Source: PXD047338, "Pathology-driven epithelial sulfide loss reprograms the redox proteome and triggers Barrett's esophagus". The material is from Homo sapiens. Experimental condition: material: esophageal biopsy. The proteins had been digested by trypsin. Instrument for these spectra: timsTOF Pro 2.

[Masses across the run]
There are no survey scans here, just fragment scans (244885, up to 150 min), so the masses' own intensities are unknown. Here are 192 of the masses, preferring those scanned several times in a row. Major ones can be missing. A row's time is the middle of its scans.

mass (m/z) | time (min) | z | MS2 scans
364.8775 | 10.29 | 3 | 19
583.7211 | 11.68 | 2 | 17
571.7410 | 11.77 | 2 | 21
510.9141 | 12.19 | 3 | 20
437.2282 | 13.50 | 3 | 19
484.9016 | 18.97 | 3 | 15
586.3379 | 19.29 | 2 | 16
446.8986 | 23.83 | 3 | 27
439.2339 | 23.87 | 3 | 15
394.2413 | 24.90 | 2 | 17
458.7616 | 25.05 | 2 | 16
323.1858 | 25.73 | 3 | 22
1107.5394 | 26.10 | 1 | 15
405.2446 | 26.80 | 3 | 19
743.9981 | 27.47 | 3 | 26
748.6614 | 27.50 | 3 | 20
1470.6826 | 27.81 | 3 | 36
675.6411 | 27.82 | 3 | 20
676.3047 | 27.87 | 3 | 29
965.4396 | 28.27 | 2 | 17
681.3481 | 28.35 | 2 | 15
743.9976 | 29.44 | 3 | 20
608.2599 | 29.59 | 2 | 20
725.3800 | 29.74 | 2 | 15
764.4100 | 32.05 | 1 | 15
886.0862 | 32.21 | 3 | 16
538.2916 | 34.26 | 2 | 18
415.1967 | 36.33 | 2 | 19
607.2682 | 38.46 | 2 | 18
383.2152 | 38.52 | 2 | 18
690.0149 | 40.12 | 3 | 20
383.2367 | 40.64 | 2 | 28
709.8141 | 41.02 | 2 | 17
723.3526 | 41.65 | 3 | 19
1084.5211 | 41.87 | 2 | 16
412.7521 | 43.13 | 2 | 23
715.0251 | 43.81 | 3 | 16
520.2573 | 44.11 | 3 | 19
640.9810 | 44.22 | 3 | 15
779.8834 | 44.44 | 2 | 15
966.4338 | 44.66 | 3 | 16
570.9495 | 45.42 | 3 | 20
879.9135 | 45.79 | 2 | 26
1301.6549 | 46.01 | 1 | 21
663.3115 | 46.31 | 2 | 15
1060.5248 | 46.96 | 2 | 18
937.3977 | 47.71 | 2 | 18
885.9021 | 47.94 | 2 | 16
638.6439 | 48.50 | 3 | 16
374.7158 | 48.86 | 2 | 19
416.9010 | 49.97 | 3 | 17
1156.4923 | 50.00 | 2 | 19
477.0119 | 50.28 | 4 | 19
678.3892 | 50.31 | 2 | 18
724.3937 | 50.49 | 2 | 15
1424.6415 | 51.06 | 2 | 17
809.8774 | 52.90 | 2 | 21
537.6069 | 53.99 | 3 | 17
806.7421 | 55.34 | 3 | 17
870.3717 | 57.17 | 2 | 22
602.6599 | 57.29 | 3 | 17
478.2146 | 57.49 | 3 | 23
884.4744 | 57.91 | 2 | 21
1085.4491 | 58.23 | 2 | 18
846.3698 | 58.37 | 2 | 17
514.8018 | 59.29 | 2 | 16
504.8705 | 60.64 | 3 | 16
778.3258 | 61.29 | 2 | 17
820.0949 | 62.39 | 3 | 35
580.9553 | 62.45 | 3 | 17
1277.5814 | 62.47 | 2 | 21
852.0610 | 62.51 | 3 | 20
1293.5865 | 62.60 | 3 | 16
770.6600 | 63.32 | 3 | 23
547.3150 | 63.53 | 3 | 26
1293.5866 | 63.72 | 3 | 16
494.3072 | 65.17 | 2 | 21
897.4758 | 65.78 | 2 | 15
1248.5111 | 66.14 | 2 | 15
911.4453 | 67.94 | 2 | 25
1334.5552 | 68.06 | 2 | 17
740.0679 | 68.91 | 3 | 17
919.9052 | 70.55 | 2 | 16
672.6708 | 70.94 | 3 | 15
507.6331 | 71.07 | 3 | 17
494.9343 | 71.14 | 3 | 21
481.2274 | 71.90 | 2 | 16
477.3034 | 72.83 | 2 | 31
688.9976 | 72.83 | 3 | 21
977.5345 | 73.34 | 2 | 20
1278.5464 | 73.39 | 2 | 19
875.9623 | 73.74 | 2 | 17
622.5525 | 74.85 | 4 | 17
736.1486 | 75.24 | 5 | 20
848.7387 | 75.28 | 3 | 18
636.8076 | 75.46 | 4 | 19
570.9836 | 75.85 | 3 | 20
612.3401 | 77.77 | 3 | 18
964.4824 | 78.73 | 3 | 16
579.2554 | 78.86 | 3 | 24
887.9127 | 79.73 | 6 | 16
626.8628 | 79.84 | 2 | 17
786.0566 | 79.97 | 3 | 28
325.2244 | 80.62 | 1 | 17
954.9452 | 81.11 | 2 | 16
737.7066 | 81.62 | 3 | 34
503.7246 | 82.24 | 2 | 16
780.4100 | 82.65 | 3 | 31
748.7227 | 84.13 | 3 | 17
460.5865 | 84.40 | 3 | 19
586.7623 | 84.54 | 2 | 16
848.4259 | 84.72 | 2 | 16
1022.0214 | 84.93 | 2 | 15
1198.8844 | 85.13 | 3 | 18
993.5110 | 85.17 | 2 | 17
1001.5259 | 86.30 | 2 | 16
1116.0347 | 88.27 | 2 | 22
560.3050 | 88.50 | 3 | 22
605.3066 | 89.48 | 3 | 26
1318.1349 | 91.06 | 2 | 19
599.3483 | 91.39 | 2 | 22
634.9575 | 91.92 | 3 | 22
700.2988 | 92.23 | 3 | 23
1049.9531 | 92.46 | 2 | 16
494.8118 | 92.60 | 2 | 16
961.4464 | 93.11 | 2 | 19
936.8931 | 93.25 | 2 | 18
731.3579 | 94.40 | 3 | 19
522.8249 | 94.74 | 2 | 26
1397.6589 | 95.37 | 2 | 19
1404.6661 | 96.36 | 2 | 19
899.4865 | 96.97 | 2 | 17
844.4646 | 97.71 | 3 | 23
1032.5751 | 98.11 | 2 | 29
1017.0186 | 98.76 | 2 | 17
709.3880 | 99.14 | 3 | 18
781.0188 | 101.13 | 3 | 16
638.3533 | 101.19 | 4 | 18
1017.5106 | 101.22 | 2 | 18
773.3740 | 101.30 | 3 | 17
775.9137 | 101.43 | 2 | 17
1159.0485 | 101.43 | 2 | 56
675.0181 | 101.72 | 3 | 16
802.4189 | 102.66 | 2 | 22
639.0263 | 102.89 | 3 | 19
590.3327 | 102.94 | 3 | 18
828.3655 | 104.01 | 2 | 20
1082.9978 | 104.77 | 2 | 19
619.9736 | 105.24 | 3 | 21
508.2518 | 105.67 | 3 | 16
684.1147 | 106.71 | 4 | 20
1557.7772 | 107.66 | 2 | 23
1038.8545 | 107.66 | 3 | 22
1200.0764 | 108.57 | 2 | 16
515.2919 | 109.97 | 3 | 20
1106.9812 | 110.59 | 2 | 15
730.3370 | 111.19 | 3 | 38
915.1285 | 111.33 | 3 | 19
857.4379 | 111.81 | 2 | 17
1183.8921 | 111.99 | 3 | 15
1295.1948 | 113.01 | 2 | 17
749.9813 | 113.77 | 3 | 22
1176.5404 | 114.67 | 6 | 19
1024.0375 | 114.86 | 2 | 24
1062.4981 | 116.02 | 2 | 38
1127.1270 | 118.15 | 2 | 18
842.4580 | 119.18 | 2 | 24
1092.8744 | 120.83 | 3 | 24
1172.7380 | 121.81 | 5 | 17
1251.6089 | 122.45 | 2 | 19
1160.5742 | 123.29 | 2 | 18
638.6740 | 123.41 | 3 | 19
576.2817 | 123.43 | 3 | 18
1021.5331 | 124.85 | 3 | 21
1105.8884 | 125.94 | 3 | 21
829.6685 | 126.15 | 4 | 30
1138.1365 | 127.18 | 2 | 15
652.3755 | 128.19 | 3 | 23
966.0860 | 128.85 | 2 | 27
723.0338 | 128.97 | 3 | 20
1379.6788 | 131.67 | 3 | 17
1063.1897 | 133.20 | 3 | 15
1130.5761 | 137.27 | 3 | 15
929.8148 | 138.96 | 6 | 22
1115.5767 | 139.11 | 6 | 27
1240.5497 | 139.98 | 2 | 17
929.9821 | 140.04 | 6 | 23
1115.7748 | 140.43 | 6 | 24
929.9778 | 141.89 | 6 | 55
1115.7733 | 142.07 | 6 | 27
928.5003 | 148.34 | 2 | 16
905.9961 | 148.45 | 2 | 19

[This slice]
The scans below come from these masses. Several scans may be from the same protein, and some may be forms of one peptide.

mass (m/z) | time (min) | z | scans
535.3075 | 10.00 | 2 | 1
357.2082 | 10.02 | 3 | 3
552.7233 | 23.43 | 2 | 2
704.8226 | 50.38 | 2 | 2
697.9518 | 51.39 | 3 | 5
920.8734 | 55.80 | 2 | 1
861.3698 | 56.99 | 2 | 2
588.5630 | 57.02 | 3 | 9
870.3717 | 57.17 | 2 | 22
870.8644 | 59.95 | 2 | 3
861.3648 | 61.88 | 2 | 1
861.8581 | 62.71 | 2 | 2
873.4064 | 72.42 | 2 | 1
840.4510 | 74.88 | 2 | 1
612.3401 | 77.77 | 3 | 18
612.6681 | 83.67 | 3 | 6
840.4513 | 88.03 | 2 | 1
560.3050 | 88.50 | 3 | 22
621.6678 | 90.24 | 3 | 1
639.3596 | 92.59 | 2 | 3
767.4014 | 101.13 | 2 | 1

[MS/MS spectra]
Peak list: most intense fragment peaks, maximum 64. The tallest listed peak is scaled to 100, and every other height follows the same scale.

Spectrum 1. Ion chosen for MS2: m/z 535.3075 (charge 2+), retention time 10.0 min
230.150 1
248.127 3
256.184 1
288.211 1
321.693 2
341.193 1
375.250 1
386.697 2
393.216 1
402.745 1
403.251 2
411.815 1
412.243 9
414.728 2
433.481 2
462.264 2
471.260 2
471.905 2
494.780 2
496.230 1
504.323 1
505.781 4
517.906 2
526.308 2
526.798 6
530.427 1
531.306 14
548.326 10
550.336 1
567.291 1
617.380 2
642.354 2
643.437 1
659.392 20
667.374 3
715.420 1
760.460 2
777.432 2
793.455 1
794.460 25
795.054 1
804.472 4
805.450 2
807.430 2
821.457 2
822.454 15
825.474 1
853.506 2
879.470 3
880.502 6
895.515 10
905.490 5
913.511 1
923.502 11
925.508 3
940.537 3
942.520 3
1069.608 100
Ion assignments: 667.374 y5 | 913.511 y7 +VF | 403.251 b3 +RVF | 531.306 b4 +Q | 659.392 b5 +K | 822.454 b6 +Y | 923.502 b7 +T | 462.264 b7++ | 230.150 y2-H2O | 393.216 y3-H2O | 895.515 y7-H2O | 321.693 b5-NH3++ | 805.450 b6-NH3 | 905.490 b7-H2O | 375.250 a3 | 794.460 a6 | 526.308 p-H2O++ | 526.798 p-NH3++ | 1069.608 p | 567.291 internal-FQKY
Leading candidate: RVFQKYTK
Posterior probability: 99%
Protein: Annexin A1 (ANXA1, P04083)

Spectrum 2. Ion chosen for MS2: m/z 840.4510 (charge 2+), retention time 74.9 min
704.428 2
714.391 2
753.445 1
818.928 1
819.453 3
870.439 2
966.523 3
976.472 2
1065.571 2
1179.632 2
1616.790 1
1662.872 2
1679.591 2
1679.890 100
Ion assignments: 704.428 y6 | 819.453 y7 +N[Deamidated] | 966.523 y8 +F | 1179.632 y10 +NV | 976.472 b9 | 1679.890 p
Leading candidate: KGTDVNVFN[Deamidated]TILTTR
Posterior probability: 90%
Protein: Annexin A1 (ANXA1, P04083)

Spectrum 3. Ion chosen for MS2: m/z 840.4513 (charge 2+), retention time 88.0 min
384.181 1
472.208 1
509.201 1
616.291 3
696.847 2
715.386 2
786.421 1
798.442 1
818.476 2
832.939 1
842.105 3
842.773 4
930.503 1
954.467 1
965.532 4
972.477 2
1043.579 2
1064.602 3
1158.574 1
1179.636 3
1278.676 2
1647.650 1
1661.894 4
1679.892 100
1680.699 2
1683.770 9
Ion assignments: 818.476 y7 | 965.532 y8 +F | 1064.602 y9 +V | 1179.636 y10 +N[Deamidated] | 616.291 b6 | 384.181 b4-H2O | 1679.892 p
Leading candidate: KGTDVN[Deamidated]VFNTILTTR
Posterior probability: 90%
Protein: Annexin A1 (ANXA1, P04083)

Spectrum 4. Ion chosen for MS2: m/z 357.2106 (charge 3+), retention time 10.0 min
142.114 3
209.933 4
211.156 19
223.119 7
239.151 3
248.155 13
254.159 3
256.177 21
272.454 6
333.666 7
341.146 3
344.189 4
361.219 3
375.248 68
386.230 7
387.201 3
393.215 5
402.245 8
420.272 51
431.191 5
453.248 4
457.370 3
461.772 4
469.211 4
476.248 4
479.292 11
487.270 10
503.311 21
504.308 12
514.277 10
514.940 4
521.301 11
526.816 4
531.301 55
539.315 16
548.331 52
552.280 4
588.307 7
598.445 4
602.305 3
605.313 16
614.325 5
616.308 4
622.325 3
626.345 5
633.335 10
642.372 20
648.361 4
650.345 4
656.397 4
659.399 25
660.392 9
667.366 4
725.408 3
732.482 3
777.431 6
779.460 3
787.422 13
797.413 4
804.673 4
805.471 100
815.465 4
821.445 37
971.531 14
Same neutral mass as scan 1, at another charge and at about the same time. Recurring here: scan 1's b4, b5 and y5.
Ion assignments: 248.155 y2 +TK | 539.315 y4 +KY | 667.366 y5 +Q | 256.177 b2 +RV | 531.301 b4 +FQ | 659.399 b5 +K | 393.215 y3-H2O | 521.301 y4-H2O | 650.345 y5-NH3 | 797.413 y6-NH3 | 239.151 b2-NH3 | 514.277 b4-NH3 | 642.372 b5-NH3 | 453.248 b7-H2O++ | 375.248 a3
Leading candidate: RVFQKYTK
Posterior probability: 98%
Protein: Annexin A1 (ANXA1, P04083)

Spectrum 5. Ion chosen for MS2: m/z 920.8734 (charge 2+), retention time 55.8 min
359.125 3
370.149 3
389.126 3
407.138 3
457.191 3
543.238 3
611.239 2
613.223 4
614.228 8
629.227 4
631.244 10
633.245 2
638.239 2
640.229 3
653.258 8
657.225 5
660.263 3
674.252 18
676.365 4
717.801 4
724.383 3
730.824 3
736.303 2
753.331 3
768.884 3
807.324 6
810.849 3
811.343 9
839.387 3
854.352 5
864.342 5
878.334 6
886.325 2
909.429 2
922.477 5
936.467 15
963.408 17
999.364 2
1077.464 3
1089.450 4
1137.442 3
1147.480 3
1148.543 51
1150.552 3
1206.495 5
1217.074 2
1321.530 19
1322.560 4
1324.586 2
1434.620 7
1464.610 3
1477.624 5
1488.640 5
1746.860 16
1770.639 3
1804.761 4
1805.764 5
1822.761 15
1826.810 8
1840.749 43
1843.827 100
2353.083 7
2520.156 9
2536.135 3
Ion assignments: 407.138 y4 | 878.334 y8 | 660.263 b6 | 807.324 b7 +F | 864.342 b8 +G | 963.408 b9 +V | 1077.464 b10 +N | 1206.495 b11 +E | 1321.530 b12 +D | 1434.620 b13 +L | 717.801 b13++ | 753.331 b14++ +A | 810.849 b15++ +D | 854.352 b16++ +S | 389.126 y4-H2O | 1488.640 b14-NH3 | 1840.749 p
Leading candidate: GDRSEDFGVNEDLADSD
Posterior probability: 99%
Protein: Annexin A1 (ANXA1, P04083)

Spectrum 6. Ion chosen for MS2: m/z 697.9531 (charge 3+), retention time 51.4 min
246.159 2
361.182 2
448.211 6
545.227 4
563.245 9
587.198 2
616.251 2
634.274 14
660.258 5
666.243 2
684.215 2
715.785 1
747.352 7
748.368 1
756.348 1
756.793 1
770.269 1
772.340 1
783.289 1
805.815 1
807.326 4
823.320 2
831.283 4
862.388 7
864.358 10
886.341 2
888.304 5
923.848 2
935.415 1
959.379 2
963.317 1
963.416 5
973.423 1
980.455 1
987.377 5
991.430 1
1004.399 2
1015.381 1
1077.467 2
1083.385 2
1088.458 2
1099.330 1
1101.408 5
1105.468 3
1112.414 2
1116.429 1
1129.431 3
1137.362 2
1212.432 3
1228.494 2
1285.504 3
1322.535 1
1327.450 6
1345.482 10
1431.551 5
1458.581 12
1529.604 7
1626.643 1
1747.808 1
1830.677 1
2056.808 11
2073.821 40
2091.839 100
Relative to scan 5, the neutral mass is about 251.11 Da heavier. Recurring here: that scan's b6, b7, b8, b9 and b10. Shifted by that mass: that scan's y8 to 1129.431 (y10 here).
Ion assignments: 246.159 y2 +AR | 361.182 y3 +D | 448.211 y4 +S | 563.245 y5 +D | 634.274 y6 +A | 747.352 y7 +L | 862.388 y8 +D | 1015.381 y9 +E[Cation:Al] | 1129.431 y10 +N | 1228.494 y11 +V | 1285.504 y12 +G | 545.227 b5 | 660.258 b6 +D | 807.326 b7 +F | 864.358 b8 +G | 963.416 b9 +V | 1077.467 b10 +N | 1345.482 b12 +E[Cation:Al]D | 1458.581 b13 +L | 1529.604 b14 +A | 923.848 b17++ +DSD | 959.379 b18++ +A | 1112.414 y10-NH3 | 1212.432 b11-H2O | 756.793 b14-NH3++ | 1626.643 b15-H2O | 935.415 a9 | 2091.839 p
Leading candidate: GDRSEDFGVNEDLADSDAR, carrying an aluminium ion in place of three protons (+23.958 Da) at an undetermined site
Posterior probability: 90%
Protein: Annexin A1 (ANXA1, P04083)

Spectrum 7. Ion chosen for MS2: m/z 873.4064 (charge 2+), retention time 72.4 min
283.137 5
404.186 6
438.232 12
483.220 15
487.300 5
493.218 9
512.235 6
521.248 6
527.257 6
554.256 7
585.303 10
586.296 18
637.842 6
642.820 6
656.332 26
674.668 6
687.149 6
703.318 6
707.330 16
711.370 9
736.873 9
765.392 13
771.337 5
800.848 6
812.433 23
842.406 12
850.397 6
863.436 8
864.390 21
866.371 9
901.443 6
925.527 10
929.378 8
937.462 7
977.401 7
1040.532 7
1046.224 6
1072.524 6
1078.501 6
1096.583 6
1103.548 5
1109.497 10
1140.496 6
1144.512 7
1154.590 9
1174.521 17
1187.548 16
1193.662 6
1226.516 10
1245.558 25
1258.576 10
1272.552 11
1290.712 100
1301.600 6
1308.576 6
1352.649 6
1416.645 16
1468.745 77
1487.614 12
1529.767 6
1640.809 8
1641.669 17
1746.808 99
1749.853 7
Ion assignments: 438.232 y3 +YQK | 585.303 y4 +F | 656.332 y5 +A | 812.433 y6 +K[Formyl] | 925.527 y7 +I | 1040.532 y8 +D | 1154.590 y9 +N | 1301.600 y10 +M[Oxidation] | 1416.645 y11 +D | 1308.576 b11 | 1352.649 y11-CH4SO | 864.390 p-H2O++
Leading candidate: SEIDM[Oxidation]NDIK[Formyl]AFYQK
Posterior probability: 90%
Protein: Annexin A1 (ANXA1, P04083)

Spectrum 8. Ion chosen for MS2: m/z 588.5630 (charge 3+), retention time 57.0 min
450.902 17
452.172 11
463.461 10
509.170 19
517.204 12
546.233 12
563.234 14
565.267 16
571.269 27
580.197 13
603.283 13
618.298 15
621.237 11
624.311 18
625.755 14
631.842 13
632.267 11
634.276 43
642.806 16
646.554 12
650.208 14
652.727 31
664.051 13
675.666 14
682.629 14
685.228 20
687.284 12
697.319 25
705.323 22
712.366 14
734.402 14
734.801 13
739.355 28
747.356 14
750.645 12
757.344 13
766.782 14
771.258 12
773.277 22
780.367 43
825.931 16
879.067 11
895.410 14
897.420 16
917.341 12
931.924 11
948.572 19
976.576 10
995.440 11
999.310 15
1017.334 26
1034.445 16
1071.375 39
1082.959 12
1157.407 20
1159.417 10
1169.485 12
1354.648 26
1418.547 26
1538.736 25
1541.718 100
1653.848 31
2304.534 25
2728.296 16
Ion assignments: 563.234 y5 | 634.276 y6 +A | 747.356 y7 +L | 773.277 b7 | 1017.334 b9 +ED | 999.310 b9-H2O
Leading candidate: SEDFGVNEDLADSDAR with an aluminium ion in place of three protons (+23.958 Da) (unlocalised)
Posterior probability: 40%
Protein: Annexin A1 (ANXA1, P04083), if the peptide is right

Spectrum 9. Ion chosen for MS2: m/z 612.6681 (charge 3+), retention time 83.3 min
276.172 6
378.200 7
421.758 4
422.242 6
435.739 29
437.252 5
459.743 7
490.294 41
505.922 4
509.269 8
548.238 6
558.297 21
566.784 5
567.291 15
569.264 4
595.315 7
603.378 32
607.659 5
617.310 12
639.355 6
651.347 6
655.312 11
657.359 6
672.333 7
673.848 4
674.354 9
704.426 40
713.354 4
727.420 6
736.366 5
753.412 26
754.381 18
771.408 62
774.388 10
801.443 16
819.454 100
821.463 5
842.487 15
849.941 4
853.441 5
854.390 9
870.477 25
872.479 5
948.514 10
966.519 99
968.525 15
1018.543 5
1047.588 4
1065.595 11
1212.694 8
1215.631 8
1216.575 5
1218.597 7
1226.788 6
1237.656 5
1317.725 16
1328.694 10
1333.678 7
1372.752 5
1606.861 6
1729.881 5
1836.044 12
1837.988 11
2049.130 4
Compared with scan 2, the neutral mass is about 156.10 Da heavier. Recurring here: that scan's y6, y7 and y8.
Ion assignments: 490.294 y4 | 603.378 y5 +I | 704.426 y6 +T | 819.454 y7 +N[Deamidated] | 966.519 y8 +F | 1065.595 y9 +V | 558.297 b5 | 657.359 b6 +V | 771.408 b7 +N | 870.477 b8 +V | 435.739 b8++ | 509.269 b9++ +F | 566.784 b10++ +N[Deamidated] | 617.310 b11++ +T | 673.848 b12++ +I | 801.443 y7-H2O | 948.514 y8-H2O | 1047.588 y9-H2O | 639.355 b6-H2O | 754.381 b7-NH3 | 853.441 b8-NH3 | 1216.575 b11-NH3 | 1328.694 b12-H2O
Leading candidate: RKGTDVNVFN[Deamidated]TILTTR
Posterior probability: 99%
Protein: Annexin A1 (ANXA1, P04083)

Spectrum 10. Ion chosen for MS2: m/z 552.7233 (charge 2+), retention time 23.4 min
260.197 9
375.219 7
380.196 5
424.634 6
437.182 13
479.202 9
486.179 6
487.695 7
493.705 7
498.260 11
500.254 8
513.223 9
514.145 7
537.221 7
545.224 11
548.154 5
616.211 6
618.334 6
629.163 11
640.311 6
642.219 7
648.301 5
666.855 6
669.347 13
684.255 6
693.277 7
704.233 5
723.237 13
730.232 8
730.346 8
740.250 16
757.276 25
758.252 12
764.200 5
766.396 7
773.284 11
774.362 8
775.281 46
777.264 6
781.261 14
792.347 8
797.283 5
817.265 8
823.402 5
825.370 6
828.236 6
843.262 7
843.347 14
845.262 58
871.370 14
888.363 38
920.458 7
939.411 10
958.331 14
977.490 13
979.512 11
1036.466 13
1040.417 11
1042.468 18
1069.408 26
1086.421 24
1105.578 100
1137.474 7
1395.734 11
Ion assignments: 260.197 y2 +IK | 375.219 y3 +D | 775.281 y6 +D[Cation:Al]M[Oxidation]N | 888.363 y7 +I | 730.232 b6 | 845.262 b7 +D | 958.331 b8 +I | 757.276 y6-H2O | 758.252 y6-NH3 | 828.236 b7-NH3
Leading candidate: SEIDM[Oxidation]NDIK with an aluminium ion in place of three protons (+23.958 Da); the site is not settled
Posterior probability: 90%
Protein: Annexin A1 (ANXA1, P04083)

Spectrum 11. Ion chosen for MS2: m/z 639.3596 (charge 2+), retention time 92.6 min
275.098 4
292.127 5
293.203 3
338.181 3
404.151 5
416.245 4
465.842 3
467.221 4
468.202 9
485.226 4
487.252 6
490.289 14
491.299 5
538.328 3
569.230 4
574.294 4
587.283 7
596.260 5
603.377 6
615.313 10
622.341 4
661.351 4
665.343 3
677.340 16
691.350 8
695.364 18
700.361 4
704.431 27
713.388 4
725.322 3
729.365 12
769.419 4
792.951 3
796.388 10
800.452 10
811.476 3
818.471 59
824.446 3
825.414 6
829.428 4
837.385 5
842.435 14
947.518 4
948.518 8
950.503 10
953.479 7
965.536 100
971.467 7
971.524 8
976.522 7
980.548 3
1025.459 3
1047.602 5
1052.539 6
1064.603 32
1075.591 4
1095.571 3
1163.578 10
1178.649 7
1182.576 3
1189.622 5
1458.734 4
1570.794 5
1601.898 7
Relative to scan 3, the neutral mass is about 402.18 Da lighter. The peaks in common include that scan's y7, y8 and y9.
Ion assignments: 490.289 y4 | 603.377 y5 +I | 704.431 y6 +T | 818.471 y7 +N | 965.536 y8 +F | 1064.603 y9 +V | 1178.649 y10 +N | 574.294 b5 | 800.452 y7-H2O | 947.518 y8-H2O | 948.518 y8-NH3
Leading candidate: VNVFNTILTTR
Posterior probability: 99%
Protein: Annexin A1 (ANXA1, P04083)

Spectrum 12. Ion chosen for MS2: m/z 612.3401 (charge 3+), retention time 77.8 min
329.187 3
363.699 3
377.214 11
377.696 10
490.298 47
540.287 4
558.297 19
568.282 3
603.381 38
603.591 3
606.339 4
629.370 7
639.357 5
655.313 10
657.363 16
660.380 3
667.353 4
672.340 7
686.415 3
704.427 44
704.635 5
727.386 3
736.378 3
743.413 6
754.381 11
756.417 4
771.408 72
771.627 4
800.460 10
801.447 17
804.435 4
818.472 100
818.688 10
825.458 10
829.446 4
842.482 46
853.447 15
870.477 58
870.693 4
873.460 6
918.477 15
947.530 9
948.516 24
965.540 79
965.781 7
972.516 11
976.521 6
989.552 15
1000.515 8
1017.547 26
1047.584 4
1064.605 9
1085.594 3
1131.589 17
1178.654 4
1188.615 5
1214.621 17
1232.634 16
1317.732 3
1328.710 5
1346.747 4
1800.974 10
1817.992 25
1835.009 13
Compared with scan 9, the neutral mass is about 0.98 Da lighter. The peaks in common include scan 9's b5, b6, b7, b8, y4, y5 and y6. Shifted by that mass: that scan's y7 to 818.472, y8 to 965.540, y9 to 1064.605.
Ion assignments: 377.214 y3 +TTR | 490.298 y4 +L | 603.381 y5 +I | 704.427 y6 +T | 818.472 y7 +N | 965.540 y8 +F | 1064.605 y9 +V | 1178.654 y10 +N | 639.357 y11++ +V | 558.297 b5 | 657.363 b6 +V | 329.187 b6++ | 771.408 b7 +N | 870.477 b8 +V | 1017.547 b9 +F | 1131.589 b10 +N | 1232.634 b11 +T | 686.415 y6-H2O | 800.460 y7-H2O | 801.447 y7-NH3 | 947.530 y8-H2O | 948.516 y8-NH3 | 1047.584 y9-NH3 | 540.287 b5-H2O | 754.381 b7-NH3 | 377.696 b7-NH3++ | 853.447 b8-NH3 | 1000.515 b9-NH3 | 1214.621 b11-H2O | 629.370 a6 | 743.413 a7 | 842.482 a8 | 989.552 a9 | 606.339 p-H2O+++ | 1835.009 p
Leading candidate: RKGTDVNVFNTILTTR
Posterior probability: 99%
Protein: Annexin A1 (ANXA1, P04083)

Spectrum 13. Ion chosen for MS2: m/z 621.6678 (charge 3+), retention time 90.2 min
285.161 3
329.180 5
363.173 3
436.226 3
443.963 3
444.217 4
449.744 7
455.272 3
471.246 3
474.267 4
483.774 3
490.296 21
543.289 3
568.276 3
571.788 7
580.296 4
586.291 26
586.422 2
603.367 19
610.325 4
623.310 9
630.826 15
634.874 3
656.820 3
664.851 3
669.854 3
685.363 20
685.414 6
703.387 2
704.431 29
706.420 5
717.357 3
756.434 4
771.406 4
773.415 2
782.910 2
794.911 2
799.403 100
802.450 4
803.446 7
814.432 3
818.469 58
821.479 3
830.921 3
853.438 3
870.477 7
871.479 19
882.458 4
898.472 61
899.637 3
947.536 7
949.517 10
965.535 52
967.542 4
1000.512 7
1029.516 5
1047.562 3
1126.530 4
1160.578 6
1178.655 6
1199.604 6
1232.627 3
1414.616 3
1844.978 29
Ion assignments: 490.296 y4 | 704.431 y6 +TI | 818.469 y7 +N | 965.535 y8 +F | 1178.655 y10 +NV | 586.291 b5 | 685.363 b6 +V | 799.403 b7 +N | 898.472 b8 +V | 449.744 b8++ | 580.296 b10++ +FN | 630.826 b11++ +T | 947.536 y8-H2O | 474.267 y8-H2O++ | 568.276 b5-H2O | 571.788 b10-NH3++ | 771.406 a7 | 870.477 a8 | 329.180 internal-NTI
Leading candidate: RK[Formyl]GTDVNVFNTILTTR
Posterior probability: 40%
Also possible: [Formyl]-RKGTDVNVFNTILTTR, probability 35%; RKGT[Formyl]DVNVFNTILTTR, probability 10%
Localization is not certain.
Protein: Annexin A1 (ANXA1, P04083)

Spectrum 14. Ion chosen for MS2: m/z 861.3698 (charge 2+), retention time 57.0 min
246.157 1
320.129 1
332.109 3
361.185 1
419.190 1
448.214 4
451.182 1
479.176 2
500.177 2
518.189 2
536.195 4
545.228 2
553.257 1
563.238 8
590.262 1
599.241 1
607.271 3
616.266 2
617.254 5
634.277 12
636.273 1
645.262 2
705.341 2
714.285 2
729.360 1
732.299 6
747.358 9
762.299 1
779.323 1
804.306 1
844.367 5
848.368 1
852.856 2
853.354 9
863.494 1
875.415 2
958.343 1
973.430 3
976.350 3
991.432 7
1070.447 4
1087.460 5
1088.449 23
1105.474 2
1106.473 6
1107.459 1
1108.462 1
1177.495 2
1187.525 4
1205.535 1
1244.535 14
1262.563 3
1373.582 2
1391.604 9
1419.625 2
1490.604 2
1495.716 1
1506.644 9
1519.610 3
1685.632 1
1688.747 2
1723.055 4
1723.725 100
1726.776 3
Ion assignments: none
Leading candidate: no confident match

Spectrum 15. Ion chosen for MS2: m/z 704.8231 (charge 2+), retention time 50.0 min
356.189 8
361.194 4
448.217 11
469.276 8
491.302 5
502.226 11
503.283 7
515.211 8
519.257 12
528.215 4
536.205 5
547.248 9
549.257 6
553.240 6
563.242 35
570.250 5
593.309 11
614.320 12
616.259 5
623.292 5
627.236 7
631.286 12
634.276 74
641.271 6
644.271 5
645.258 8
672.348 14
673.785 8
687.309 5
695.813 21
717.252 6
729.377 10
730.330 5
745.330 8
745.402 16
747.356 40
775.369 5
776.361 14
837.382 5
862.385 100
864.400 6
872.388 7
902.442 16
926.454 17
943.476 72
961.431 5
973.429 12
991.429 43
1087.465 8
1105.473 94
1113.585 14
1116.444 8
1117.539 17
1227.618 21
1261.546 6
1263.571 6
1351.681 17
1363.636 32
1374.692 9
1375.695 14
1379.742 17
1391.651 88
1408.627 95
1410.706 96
Against scan 6, the neutral mass is about 683.21 Da lighter. Shared peaks include that scan's y4, y5, y6, y7 and y8. Moved by the same mass: that scan's b13 to 775.369 (b7 here).
Ion assignments: 448.217 y4 | 563.242 y5 +D | 634.276 y6 +A | 747.356 y7 +L | 862.385 y8 +D | 991.429 y9 +E | 1105.473 y10 +N | 553.240 y10++ | 1261.546 y12 +GV | 631.286 y12++ | 547.248 b5 | 775.369 b7 +DL | 961.431 b9 +AD | 616.259 y6-H2O | 730.330 y7-NH3 | 973.429 y9-H2O | 1087.465 y10-H2O | 644.271 b6-H2O | 645.258 b6-NH3 | 519.257 a5 | 695.813 p-H2O++ | 1408.627 p
Leading candidate: FGVNEDLADSDAR
Posterior probability: 99%
Protein: Annexin A1 (ANXA1, P04083)

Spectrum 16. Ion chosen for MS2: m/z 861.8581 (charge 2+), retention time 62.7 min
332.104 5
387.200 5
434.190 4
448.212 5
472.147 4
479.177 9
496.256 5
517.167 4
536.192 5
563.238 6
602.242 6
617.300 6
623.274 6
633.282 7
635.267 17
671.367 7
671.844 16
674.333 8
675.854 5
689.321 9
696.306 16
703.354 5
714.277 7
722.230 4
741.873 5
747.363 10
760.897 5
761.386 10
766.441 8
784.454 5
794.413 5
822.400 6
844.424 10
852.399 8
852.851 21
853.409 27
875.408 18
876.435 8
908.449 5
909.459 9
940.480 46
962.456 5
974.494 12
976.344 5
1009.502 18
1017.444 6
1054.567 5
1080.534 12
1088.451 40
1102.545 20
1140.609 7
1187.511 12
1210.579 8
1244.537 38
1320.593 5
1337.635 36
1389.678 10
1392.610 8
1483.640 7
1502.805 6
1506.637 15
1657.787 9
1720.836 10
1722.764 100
Relative to scan 15, the neutral mass is about 314.07 Da heavier. Shared peaks include scan 15's y4, y5 and y7.
Ion assignments: 448.212 y4 | 563.238 y5 +D | 747.363 y7 +LA | 1088.451 y10 +N[Ammonia-loss]ED | 1187.511 y11 +V | 1244.537 y12 +G | 696.306 y13++ +F | 1506.637 y14 +D | 332.104 b3 +SED | 479.177 b4 +F | 536.192 b5 +G | 635.267 b6 +V | 976.344 b9 +N[Ammonia-loss]ED | 714.277 b7-H2O | 852.851 p-H2O++
Leading candidate: SEDFGVN[Ammonia-loss]EDLADSDAR
Posterior probability: 75%
Protein: Annexin A1 (ANXA1, P04083), if the peptide is right

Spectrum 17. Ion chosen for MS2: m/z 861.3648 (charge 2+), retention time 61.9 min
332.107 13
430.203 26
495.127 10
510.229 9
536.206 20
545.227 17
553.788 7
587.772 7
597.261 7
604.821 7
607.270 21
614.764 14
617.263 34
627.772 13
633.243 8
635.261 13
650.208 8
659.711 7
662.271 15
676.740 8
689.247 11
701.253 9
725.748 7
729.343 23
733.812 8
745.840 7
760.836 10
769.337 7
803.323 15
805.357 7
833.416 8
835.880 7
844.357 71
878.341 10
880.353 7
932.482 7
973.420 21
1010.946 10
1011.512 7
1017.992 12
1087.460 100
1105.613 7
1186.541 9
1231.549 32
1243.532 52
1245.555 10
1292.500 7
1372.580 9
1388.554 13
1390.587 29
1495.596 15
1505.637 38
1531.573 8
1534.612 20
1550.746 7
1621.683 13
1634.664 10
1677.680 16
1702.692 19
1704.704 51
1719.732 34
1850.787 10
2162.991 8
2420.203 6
Ion assignments: 430.203 y4 | 545.227 y5 +D | 729.343 y7 +LA | 844.357 y8 +D | 973.420 y9 +E | 1087.460 y10 +N | 1186.541 y11 +V | 1243.532 y12 +G | 1390.587 y13 +F | 1505.637 y14 +D | 1634.664 y15 +E | 332.107 b3 +SED | 536.206 b5 +FG | 635.261 b6 +V | 878.341 b8 +NE | 1292.500 b12 | 1372.580 y13-H2O | 617.263 b6-H2O | 607.270 a6
Leading candidate: SEDFGVNEDLADSD[Dehydrated]AR
Posterior probability: 50%
Also possible: SEDFGVNEDLADS[Dehydrated]DAR, probability 35%
Localization is not certain.
Protein: Annexin A1 (ANXA1, P04083)

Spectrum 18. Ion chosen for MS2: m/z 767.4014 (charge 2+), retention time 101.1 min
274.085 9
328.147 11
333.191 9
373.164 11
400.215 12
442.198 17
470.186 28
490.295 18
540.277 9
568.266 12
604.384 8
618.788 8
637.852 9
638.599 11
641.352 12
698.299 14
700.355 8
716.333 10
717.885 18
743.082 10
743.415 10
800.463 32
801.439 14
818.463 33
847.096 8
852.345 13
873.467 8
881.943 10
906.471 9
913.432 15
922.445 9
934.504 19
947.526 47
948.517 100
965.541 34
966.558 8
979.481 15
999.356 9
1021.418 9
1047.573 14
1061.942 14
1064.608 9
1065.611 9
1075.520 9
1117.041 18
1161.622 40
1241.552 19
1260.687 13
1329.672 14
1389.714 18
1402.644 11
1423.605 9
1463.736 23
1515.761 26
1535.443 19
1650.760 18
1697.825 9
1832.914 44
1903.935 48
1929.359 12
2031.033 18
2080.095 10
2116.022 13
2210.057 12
Ion assignments: 490.295 y4 | 818.463 y7 +NTI | 965.541 y8 +F | 1064.608 y9 +V | 1161.622 y10 +N[Ammonia-loss] | 1260.687 y11 +V | 470.186 b5 | 716.333 b7 +VF | 800.463 y7-H2O | 801.439 y7-NH3 | 947.526 y8-H2O | 948.517 y8-NH3 | 1047.573 y9-NH3 | 1065.611 y9 iso1
Leading candidate: GTDVN[Ammonia-loss]VFNTILTTR
Posterior probability: 30%
Also possible: GTDVNVFN[Ammonia-loss]TILTTR, probability 5%
Localization is not certain.
Protein: Annexin A1 (ANXA1, P04083), if the peptide is right

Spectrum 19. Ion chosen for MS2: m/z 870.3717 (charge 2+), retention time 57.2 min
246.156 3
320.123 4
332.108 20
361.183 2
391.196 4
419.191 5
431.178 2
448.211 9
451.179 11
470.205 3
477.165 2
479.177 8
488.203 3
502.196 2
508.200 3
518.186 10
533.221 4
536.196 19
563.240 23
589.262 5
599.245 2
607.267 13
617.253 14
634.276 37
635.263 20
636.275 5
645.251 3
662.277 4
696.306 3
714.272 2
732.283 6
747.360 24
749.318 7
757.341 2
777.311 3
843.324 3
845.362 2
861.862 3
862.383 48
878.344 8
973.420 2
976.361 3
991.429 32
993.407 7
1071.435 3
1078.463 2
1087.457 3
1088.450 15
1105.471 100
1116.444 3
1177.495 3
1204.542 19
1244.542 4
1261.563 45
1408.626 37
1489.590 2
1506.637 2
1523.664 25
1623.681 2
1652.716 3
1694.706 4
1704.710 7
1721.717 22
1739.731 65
Compared with scan 15, this peptide measures about 331.10 Da heavier. Shared peaks include that scan's y4, y5, y6, y7, y8, y9, y10 and y12. Shifted by that mass: scan 15's b5 to 878.344 (b8 here).
Ion assignments: 246.156 y2 +AR | 361.183 y3 +D | 448.211 y4 +S | 563.240 y5 +D | 634.276 y6 +A | 747.360 y7 +L | 862.383 y8 +D | 991.429 y9 +E | 1105.471 y10 +N | 1204.542 y11 +V | 1261.563 y12 +G | 1408.626 y13 +F | 1523.664 y14 +D | 1652.716 y15 +E | 332.108 b3 +SED | 479.177 b4 +F | 536.196 b5 +G | 635.263 b6 +V | 878.344 b8 +NE | 1177.495 b11 +DLA | 845.362 y8-NH3 | 973.420 y9-H2O | 1087.457 y10-H2O | 1244.542 y12-NH3 | 696.306 y13-NH3++ | 1506.637 y14-NH3 | 518.186 b5-H2O | 617.253 b6-H2O | 732.283 b7-NH3 | 976.361 b9-NH3 | 1088.450 b10-H2O | 451.179 a4 | 508.200 a5 | 607.267 a6 | 861.862 p-NH3++ | 1739.731 p | 320.123 internal-DFG | 419.191 internal-DFGV
Leading candidate: SEDFGVNEDLADSDAR
Posterior probability: 99%
Protein: Annexin A1 (ANXA1, P04083)

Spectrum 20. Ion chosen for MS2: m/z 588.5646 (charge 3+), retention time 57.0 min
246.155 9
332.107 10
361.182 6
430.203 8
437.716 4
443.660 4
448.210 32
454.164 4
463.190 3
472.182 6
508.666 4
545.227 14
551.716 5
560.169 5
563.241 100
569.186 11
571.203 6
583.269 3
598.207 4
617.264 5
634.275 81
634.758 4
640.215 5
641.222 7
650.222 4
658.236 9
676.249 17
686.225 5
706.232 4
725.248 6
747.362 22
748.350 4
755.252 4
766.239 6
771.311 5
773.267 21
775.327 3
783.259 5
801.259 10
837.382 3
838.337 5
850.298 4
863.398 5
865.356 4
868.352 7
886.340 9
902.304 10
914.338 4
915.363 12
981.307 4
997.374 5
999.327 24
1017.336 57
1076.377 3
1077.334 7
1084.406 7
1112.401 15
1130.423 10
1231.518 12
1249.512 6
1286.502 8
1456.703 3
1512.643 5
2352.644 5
Relative to scan 19, the neutral mass is about 23.94 Da heavier. Shared peaks include that scan's b3, y2, y3, y4, y5, y6 and y7. Moved by the same mass: that scan's y8 to 886.340.
Ion assignments: 246.155 y2 +AR | 361.182 y3 +D | 448.210 y4 +S | 563.241 y5 +D | 634.275 y6 +A | 747.362 y7 +L | 886.340 y8 +D[Cation:Al] | 332.107 b3 +SED | 1017.336 b9 | 1130.423 b10 +L | 430.203 y4-H2O | 545.227 y5-H2O | 997.374 y9-H2O | 634.758 y12-NH3++ | 999.327 b9-H2O | 1112.401 b10-H2O
Leading candidate: SEDFGVNEDLADSDAR plus an aluminium ion in place of three protons (+23.958 Da), site not determined
Posterior probability: 90%
Protein: Annexin A1 (ANXA1, P04083)

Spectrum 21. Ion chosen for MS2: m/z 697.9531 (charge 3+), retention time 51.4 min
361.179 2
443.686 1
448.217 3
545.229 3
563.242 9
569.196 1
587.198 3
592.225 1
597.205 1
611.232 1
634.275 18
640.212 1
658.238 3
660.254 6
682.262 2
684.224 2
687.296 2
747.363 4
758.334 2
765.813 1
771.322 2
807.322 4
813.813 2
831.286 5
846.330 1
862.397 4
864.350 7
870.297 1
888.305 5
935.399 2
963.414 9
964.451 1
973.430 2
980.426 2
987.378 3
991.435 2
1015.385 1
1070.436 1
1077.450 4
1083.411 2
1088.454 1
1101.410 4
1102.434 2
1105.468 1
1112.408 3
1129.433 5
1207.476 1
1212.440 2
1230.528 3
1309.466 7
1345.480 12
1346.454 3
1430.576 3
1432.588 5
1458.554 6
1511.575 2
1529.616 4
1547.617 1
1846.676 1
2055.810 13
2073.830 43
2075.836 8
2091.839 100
The same precursor as scan 6 and at about the same time. A modification may sit on another residue here, which would move the fragments between the two sites. Recurring here: scan 6's b14, y3, y4, y5, y6, y7, y9 and y10.
Ion assignments: 361.179 y3 +DAR | 448.217 y4 +S | 563.242 y5 +D | 634.275 y6 +A | 747.363 y7 +L | 443.686 y8++ +D[Cation:Al] | 1015.385 y9 +E | 1129.433 y10 +N | 1432.588 y13 +FGV | 1547.617 y14 +D | 545.229 b5 | 660.254 b6 +D | 807.322 b7 +F | 864.350 b8 +G | 963.414 b9 +V | 1077.450 b10 +N | 1345.480 b12 +ED[Cation:Al] | 1458.554 b13 +L | 1529.616 b14 +A | 1846.676 b17 +DSD | 1112.408 y10-NH3 | 765.813 y14-NH3++ | 846.330 b8-H2O | 1511.575 b14-H2O | 813.813 b15-H2O++ | 1430.576 a13 | 2091.839 p
Leading candidate: GDRSEDFGVNEDLADSDAR and an aluminium ion in place of three protons (+23.958 Da), position not fixed by the fragments
Posterior probability: 90%
Protein: Annexin A1 (ANXA1, P04083)

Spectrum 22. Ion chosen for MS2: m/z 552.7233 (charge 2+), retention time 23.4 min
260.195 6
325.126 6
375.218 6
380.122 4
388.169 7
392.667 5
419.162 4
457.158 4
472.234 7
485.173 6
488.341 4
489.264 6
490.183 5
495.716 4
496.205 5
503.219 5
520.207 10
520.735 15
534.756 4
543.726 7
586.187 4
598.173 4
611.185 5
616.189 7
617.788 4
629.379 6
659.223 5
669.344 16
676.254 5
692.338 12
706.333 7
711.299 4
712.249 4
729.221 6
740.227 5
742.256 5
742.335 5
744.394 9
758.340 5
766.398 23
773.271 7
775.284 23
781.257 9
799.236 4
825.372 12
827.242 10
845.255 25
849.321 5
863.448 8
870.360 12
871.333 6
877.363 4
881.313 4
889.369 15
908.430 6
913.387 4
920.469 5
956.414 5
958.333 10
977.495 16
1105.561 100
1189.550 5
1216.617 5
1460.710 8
The same precursor as scan 10 and at about the same time. Shared peaks include that scan's b7, b8, y2, y3 and y6.
Ion assignments: 260.195 y2 +IK | 375.218 y3 +D | 489.264 y4 +N | 775.284 y6 +D[Cation:Al]M[Oxidation] | 616.189 b5 | 845.255 b7 +ND | 958.333 b8 +I | 472.234 y4-NH3 | 870.360 y7-H2O | 871.333 y7-NH3 | 598.173 b5-H2O | 781.257 b7-CH4SO | 827.242 b7-H2O | 543.726 p-H2O++
Leading candidate: SEIDM[Oxidation]NDIK with an aluminium ion in place of three protons (+23.958 Da); the site is not settled
Posterior probability: 90%
Protein: Annexin A1 (ANXA1, P04083)

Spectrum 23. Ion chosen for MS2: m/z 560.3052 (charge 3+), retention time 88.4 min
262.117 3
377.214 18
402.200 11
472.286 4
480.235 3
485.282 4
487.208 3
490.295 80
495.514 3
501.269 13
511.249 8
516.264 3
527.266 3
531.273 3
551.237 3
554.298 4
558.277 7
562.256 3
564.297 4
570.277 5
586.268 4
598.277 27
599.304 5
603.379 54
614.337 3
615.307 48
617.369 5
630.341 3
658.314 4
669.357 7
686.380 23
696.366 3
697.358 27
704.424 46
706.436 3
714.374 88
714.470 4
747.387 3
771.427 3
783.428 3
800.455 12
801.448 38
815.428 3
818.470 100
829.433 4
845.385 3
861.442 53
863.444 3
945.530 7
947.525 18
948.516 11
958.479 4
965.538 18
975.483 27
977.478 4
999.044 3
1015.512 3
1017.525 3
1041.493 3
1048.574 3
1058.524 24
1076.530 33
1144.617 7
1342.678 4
Against scan 2, the neutral mass is about 0.99 Da lighter. Recurring here: scan 2's y6. Moved by the same mass: that scan's b9 to 975.483, y7 to 818.470, y8 to 965.538.
Ion assignments: 377.214 y3 +TTR | 490.295 y4 +L | 603.379 y5 +I | 704.424 y6 +T | 818.470 y7 +N | 965.538 y8 +F | 402.200 b4 | 501.269 b5 +V | 615.307 b6 +N | 714.374 b7 +V | 861.442 b8 +F | 975.483 b9 +N | 1076.530 b10 +T | 472.286 y4-H2O | 800.455 y7-H2O | 801.448 y7-NH3 | 947.525 y8-H2O | 948.516 y8-NH3 | 598.277 b6-NH3 | 696.366 b7-H2O | 1058.524 b10-H2O | 686.380 a7 | 554.298 p-H2O+++ | 262.117 internal-FN
Leading candidate: KGTDVNVFNTILTTR
Posterior probability: 99%
Protein: Annexin A1 (ANXA1, P04083)

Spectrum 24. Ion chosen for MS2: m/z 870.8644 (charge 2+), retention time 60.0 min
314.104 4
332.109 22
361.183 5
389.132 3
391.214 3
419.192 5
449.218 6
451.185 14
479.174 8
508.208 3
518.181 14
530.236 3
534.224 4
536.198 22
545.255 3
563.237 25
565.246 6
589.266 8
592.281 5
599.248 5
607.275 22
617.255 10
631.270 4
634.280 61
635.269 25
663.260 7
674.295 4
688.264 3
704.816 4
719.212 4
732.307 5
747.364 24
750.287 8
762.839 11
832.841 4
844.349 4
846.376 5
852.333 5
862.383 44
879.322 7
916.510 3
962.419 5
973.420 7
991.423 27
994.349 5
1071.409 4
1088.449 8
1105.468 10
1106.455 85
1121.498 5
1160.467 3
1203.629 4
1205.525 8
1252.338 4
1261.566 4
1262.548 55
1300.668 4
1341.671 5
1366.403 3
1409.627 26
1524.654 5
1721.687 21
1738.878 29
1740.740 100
Against scan 19, this peptide measures about 0.99 Da heavier. Recurring here: that scan's b5, b6, y3, y5, y6, y7, y8 and y9. Shifted by that mass: scan 19's b8 to 879.322, y10 to 1106.455, y11 to 1205.525, y12 to 1262.548, y13 to 1409.627.
Ion assignments: 361.183 y3 +DAR | 563.237 y5 +DS | 634.280 y6 +A | 747.364 y7 +L | 862.383 y8 +D | 991.423 y9 +E | 1106.455 y10 +N[Deamidated] | 1205.525 y11 +V | 1262.548 y12 +G | 1409.627 y13 +F | 1524.654 y14 +D | 762.839 y14++ | 332.109 b3 +SED | 479.174 b4 +F | 536.198 b5 +G | 635.269 b6 +V | 750.287 b7 +N[Deamidated] | 879.322 b8 +E | 994.349 b9 +D | 973.420 y9-H2O | 1088.449 y10-H2O | 314.104 b3-H2O | 518.181 b5-H2O | 617.255 b6-H2O | 1160.467 b11-H2O | 451.185 a4 | 607.275 a6 | 389.132 internal-ADSD | 419.192 internal-DFGV
Leading candidate: SEDFGVN[Deamidated]EDLADSDAR
Posterior probability: 99%
Protein: Annexin A1 (ANXA1, P04083)

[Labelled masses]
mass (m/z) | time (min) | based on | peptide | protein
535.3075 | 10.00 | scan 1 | RVFQKYTK | ANXA1
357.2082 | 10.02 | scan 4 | RVFQKYTK | ANXA1
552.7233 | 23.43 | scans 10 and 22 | SEIDM[Oxidation]NDIK plus an aluminium ion in place of three protons (+23.958 Da), site not determined | ANXA1
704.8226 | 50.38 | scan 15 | FGVNEDLADSDAR | ANXA1
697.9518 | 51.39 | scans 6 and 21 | GDRSEDFGVNEDLADSDAR plus an aluminium ion in place of three protons (+23.958 Da), site not determined | ANXA1
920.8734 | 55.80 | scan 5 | GDRSEDFGVNEDLADSD | ANXA1
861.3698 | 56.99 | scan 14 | not assigned | -
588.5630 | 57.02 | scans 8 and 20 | SEDFGVNEDLADSDAR with an aluminium ion in place of three protons (+23.958 Da) (unlocalised) | ANXA1
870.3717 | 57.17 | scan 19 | SEDFGVNEDLADSDAR | ANXA1
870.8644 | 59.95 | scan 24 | SEDFGVN[Deamidated]EDLADSDAR | ANXA1
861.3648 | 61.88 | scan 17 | SEDFGVNEDLADSD[Dehydrated]AR (site uncertain) | ANXA1
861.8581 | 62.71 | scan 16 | SEDFGVN[Ammonia-loss]EDLADSDAR (uncertain) | ANXA1, if the peptide is right
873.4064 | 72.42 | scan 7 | SEIDM[Oxidation]NDIK[Formyl]AFYQK | ANXA1
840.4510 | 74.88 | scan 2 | KGTDVNVFN[Deamidated]TILTTR | ANXA1
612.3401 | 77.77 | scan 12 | RKGTDVNVFNTILTTR | ANXA1
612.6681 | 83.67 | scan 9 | RKGTDVNVFN[Deamidated]TILTTR | ANXA1
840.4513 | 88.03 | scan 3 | KGTDVN[Deamidated]VFNTILTTR | ANXA1
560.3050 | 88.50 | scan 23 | KGTDVNVFNTILTTR | ANXA1
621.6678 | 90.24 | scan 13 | RK[Formyl]GTDVNVFNTILTTR (site uncertain) | ANXA1
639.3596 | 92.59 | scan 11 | VNVFNTILTTR | ANXA1
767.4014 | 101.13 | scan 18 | GTDVN[Ammonia-loss]VFNTILTTR (only a guess) | ANXA1, if the peptide is right

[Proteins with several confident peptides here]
- Scans 1, 2, 3, 4, 5, 6, 7, 9, 10, 11, 12, 13, 15, 17, 19, 20, 21, 22, 23 and 24: 10 peptides of Annexin A1 (ANXA1, P04083). These scans cover residues 186-204, 213-228, 235-242 and 304-317 of its 346 residues. Scans 8, 16 and 18 may belong here too.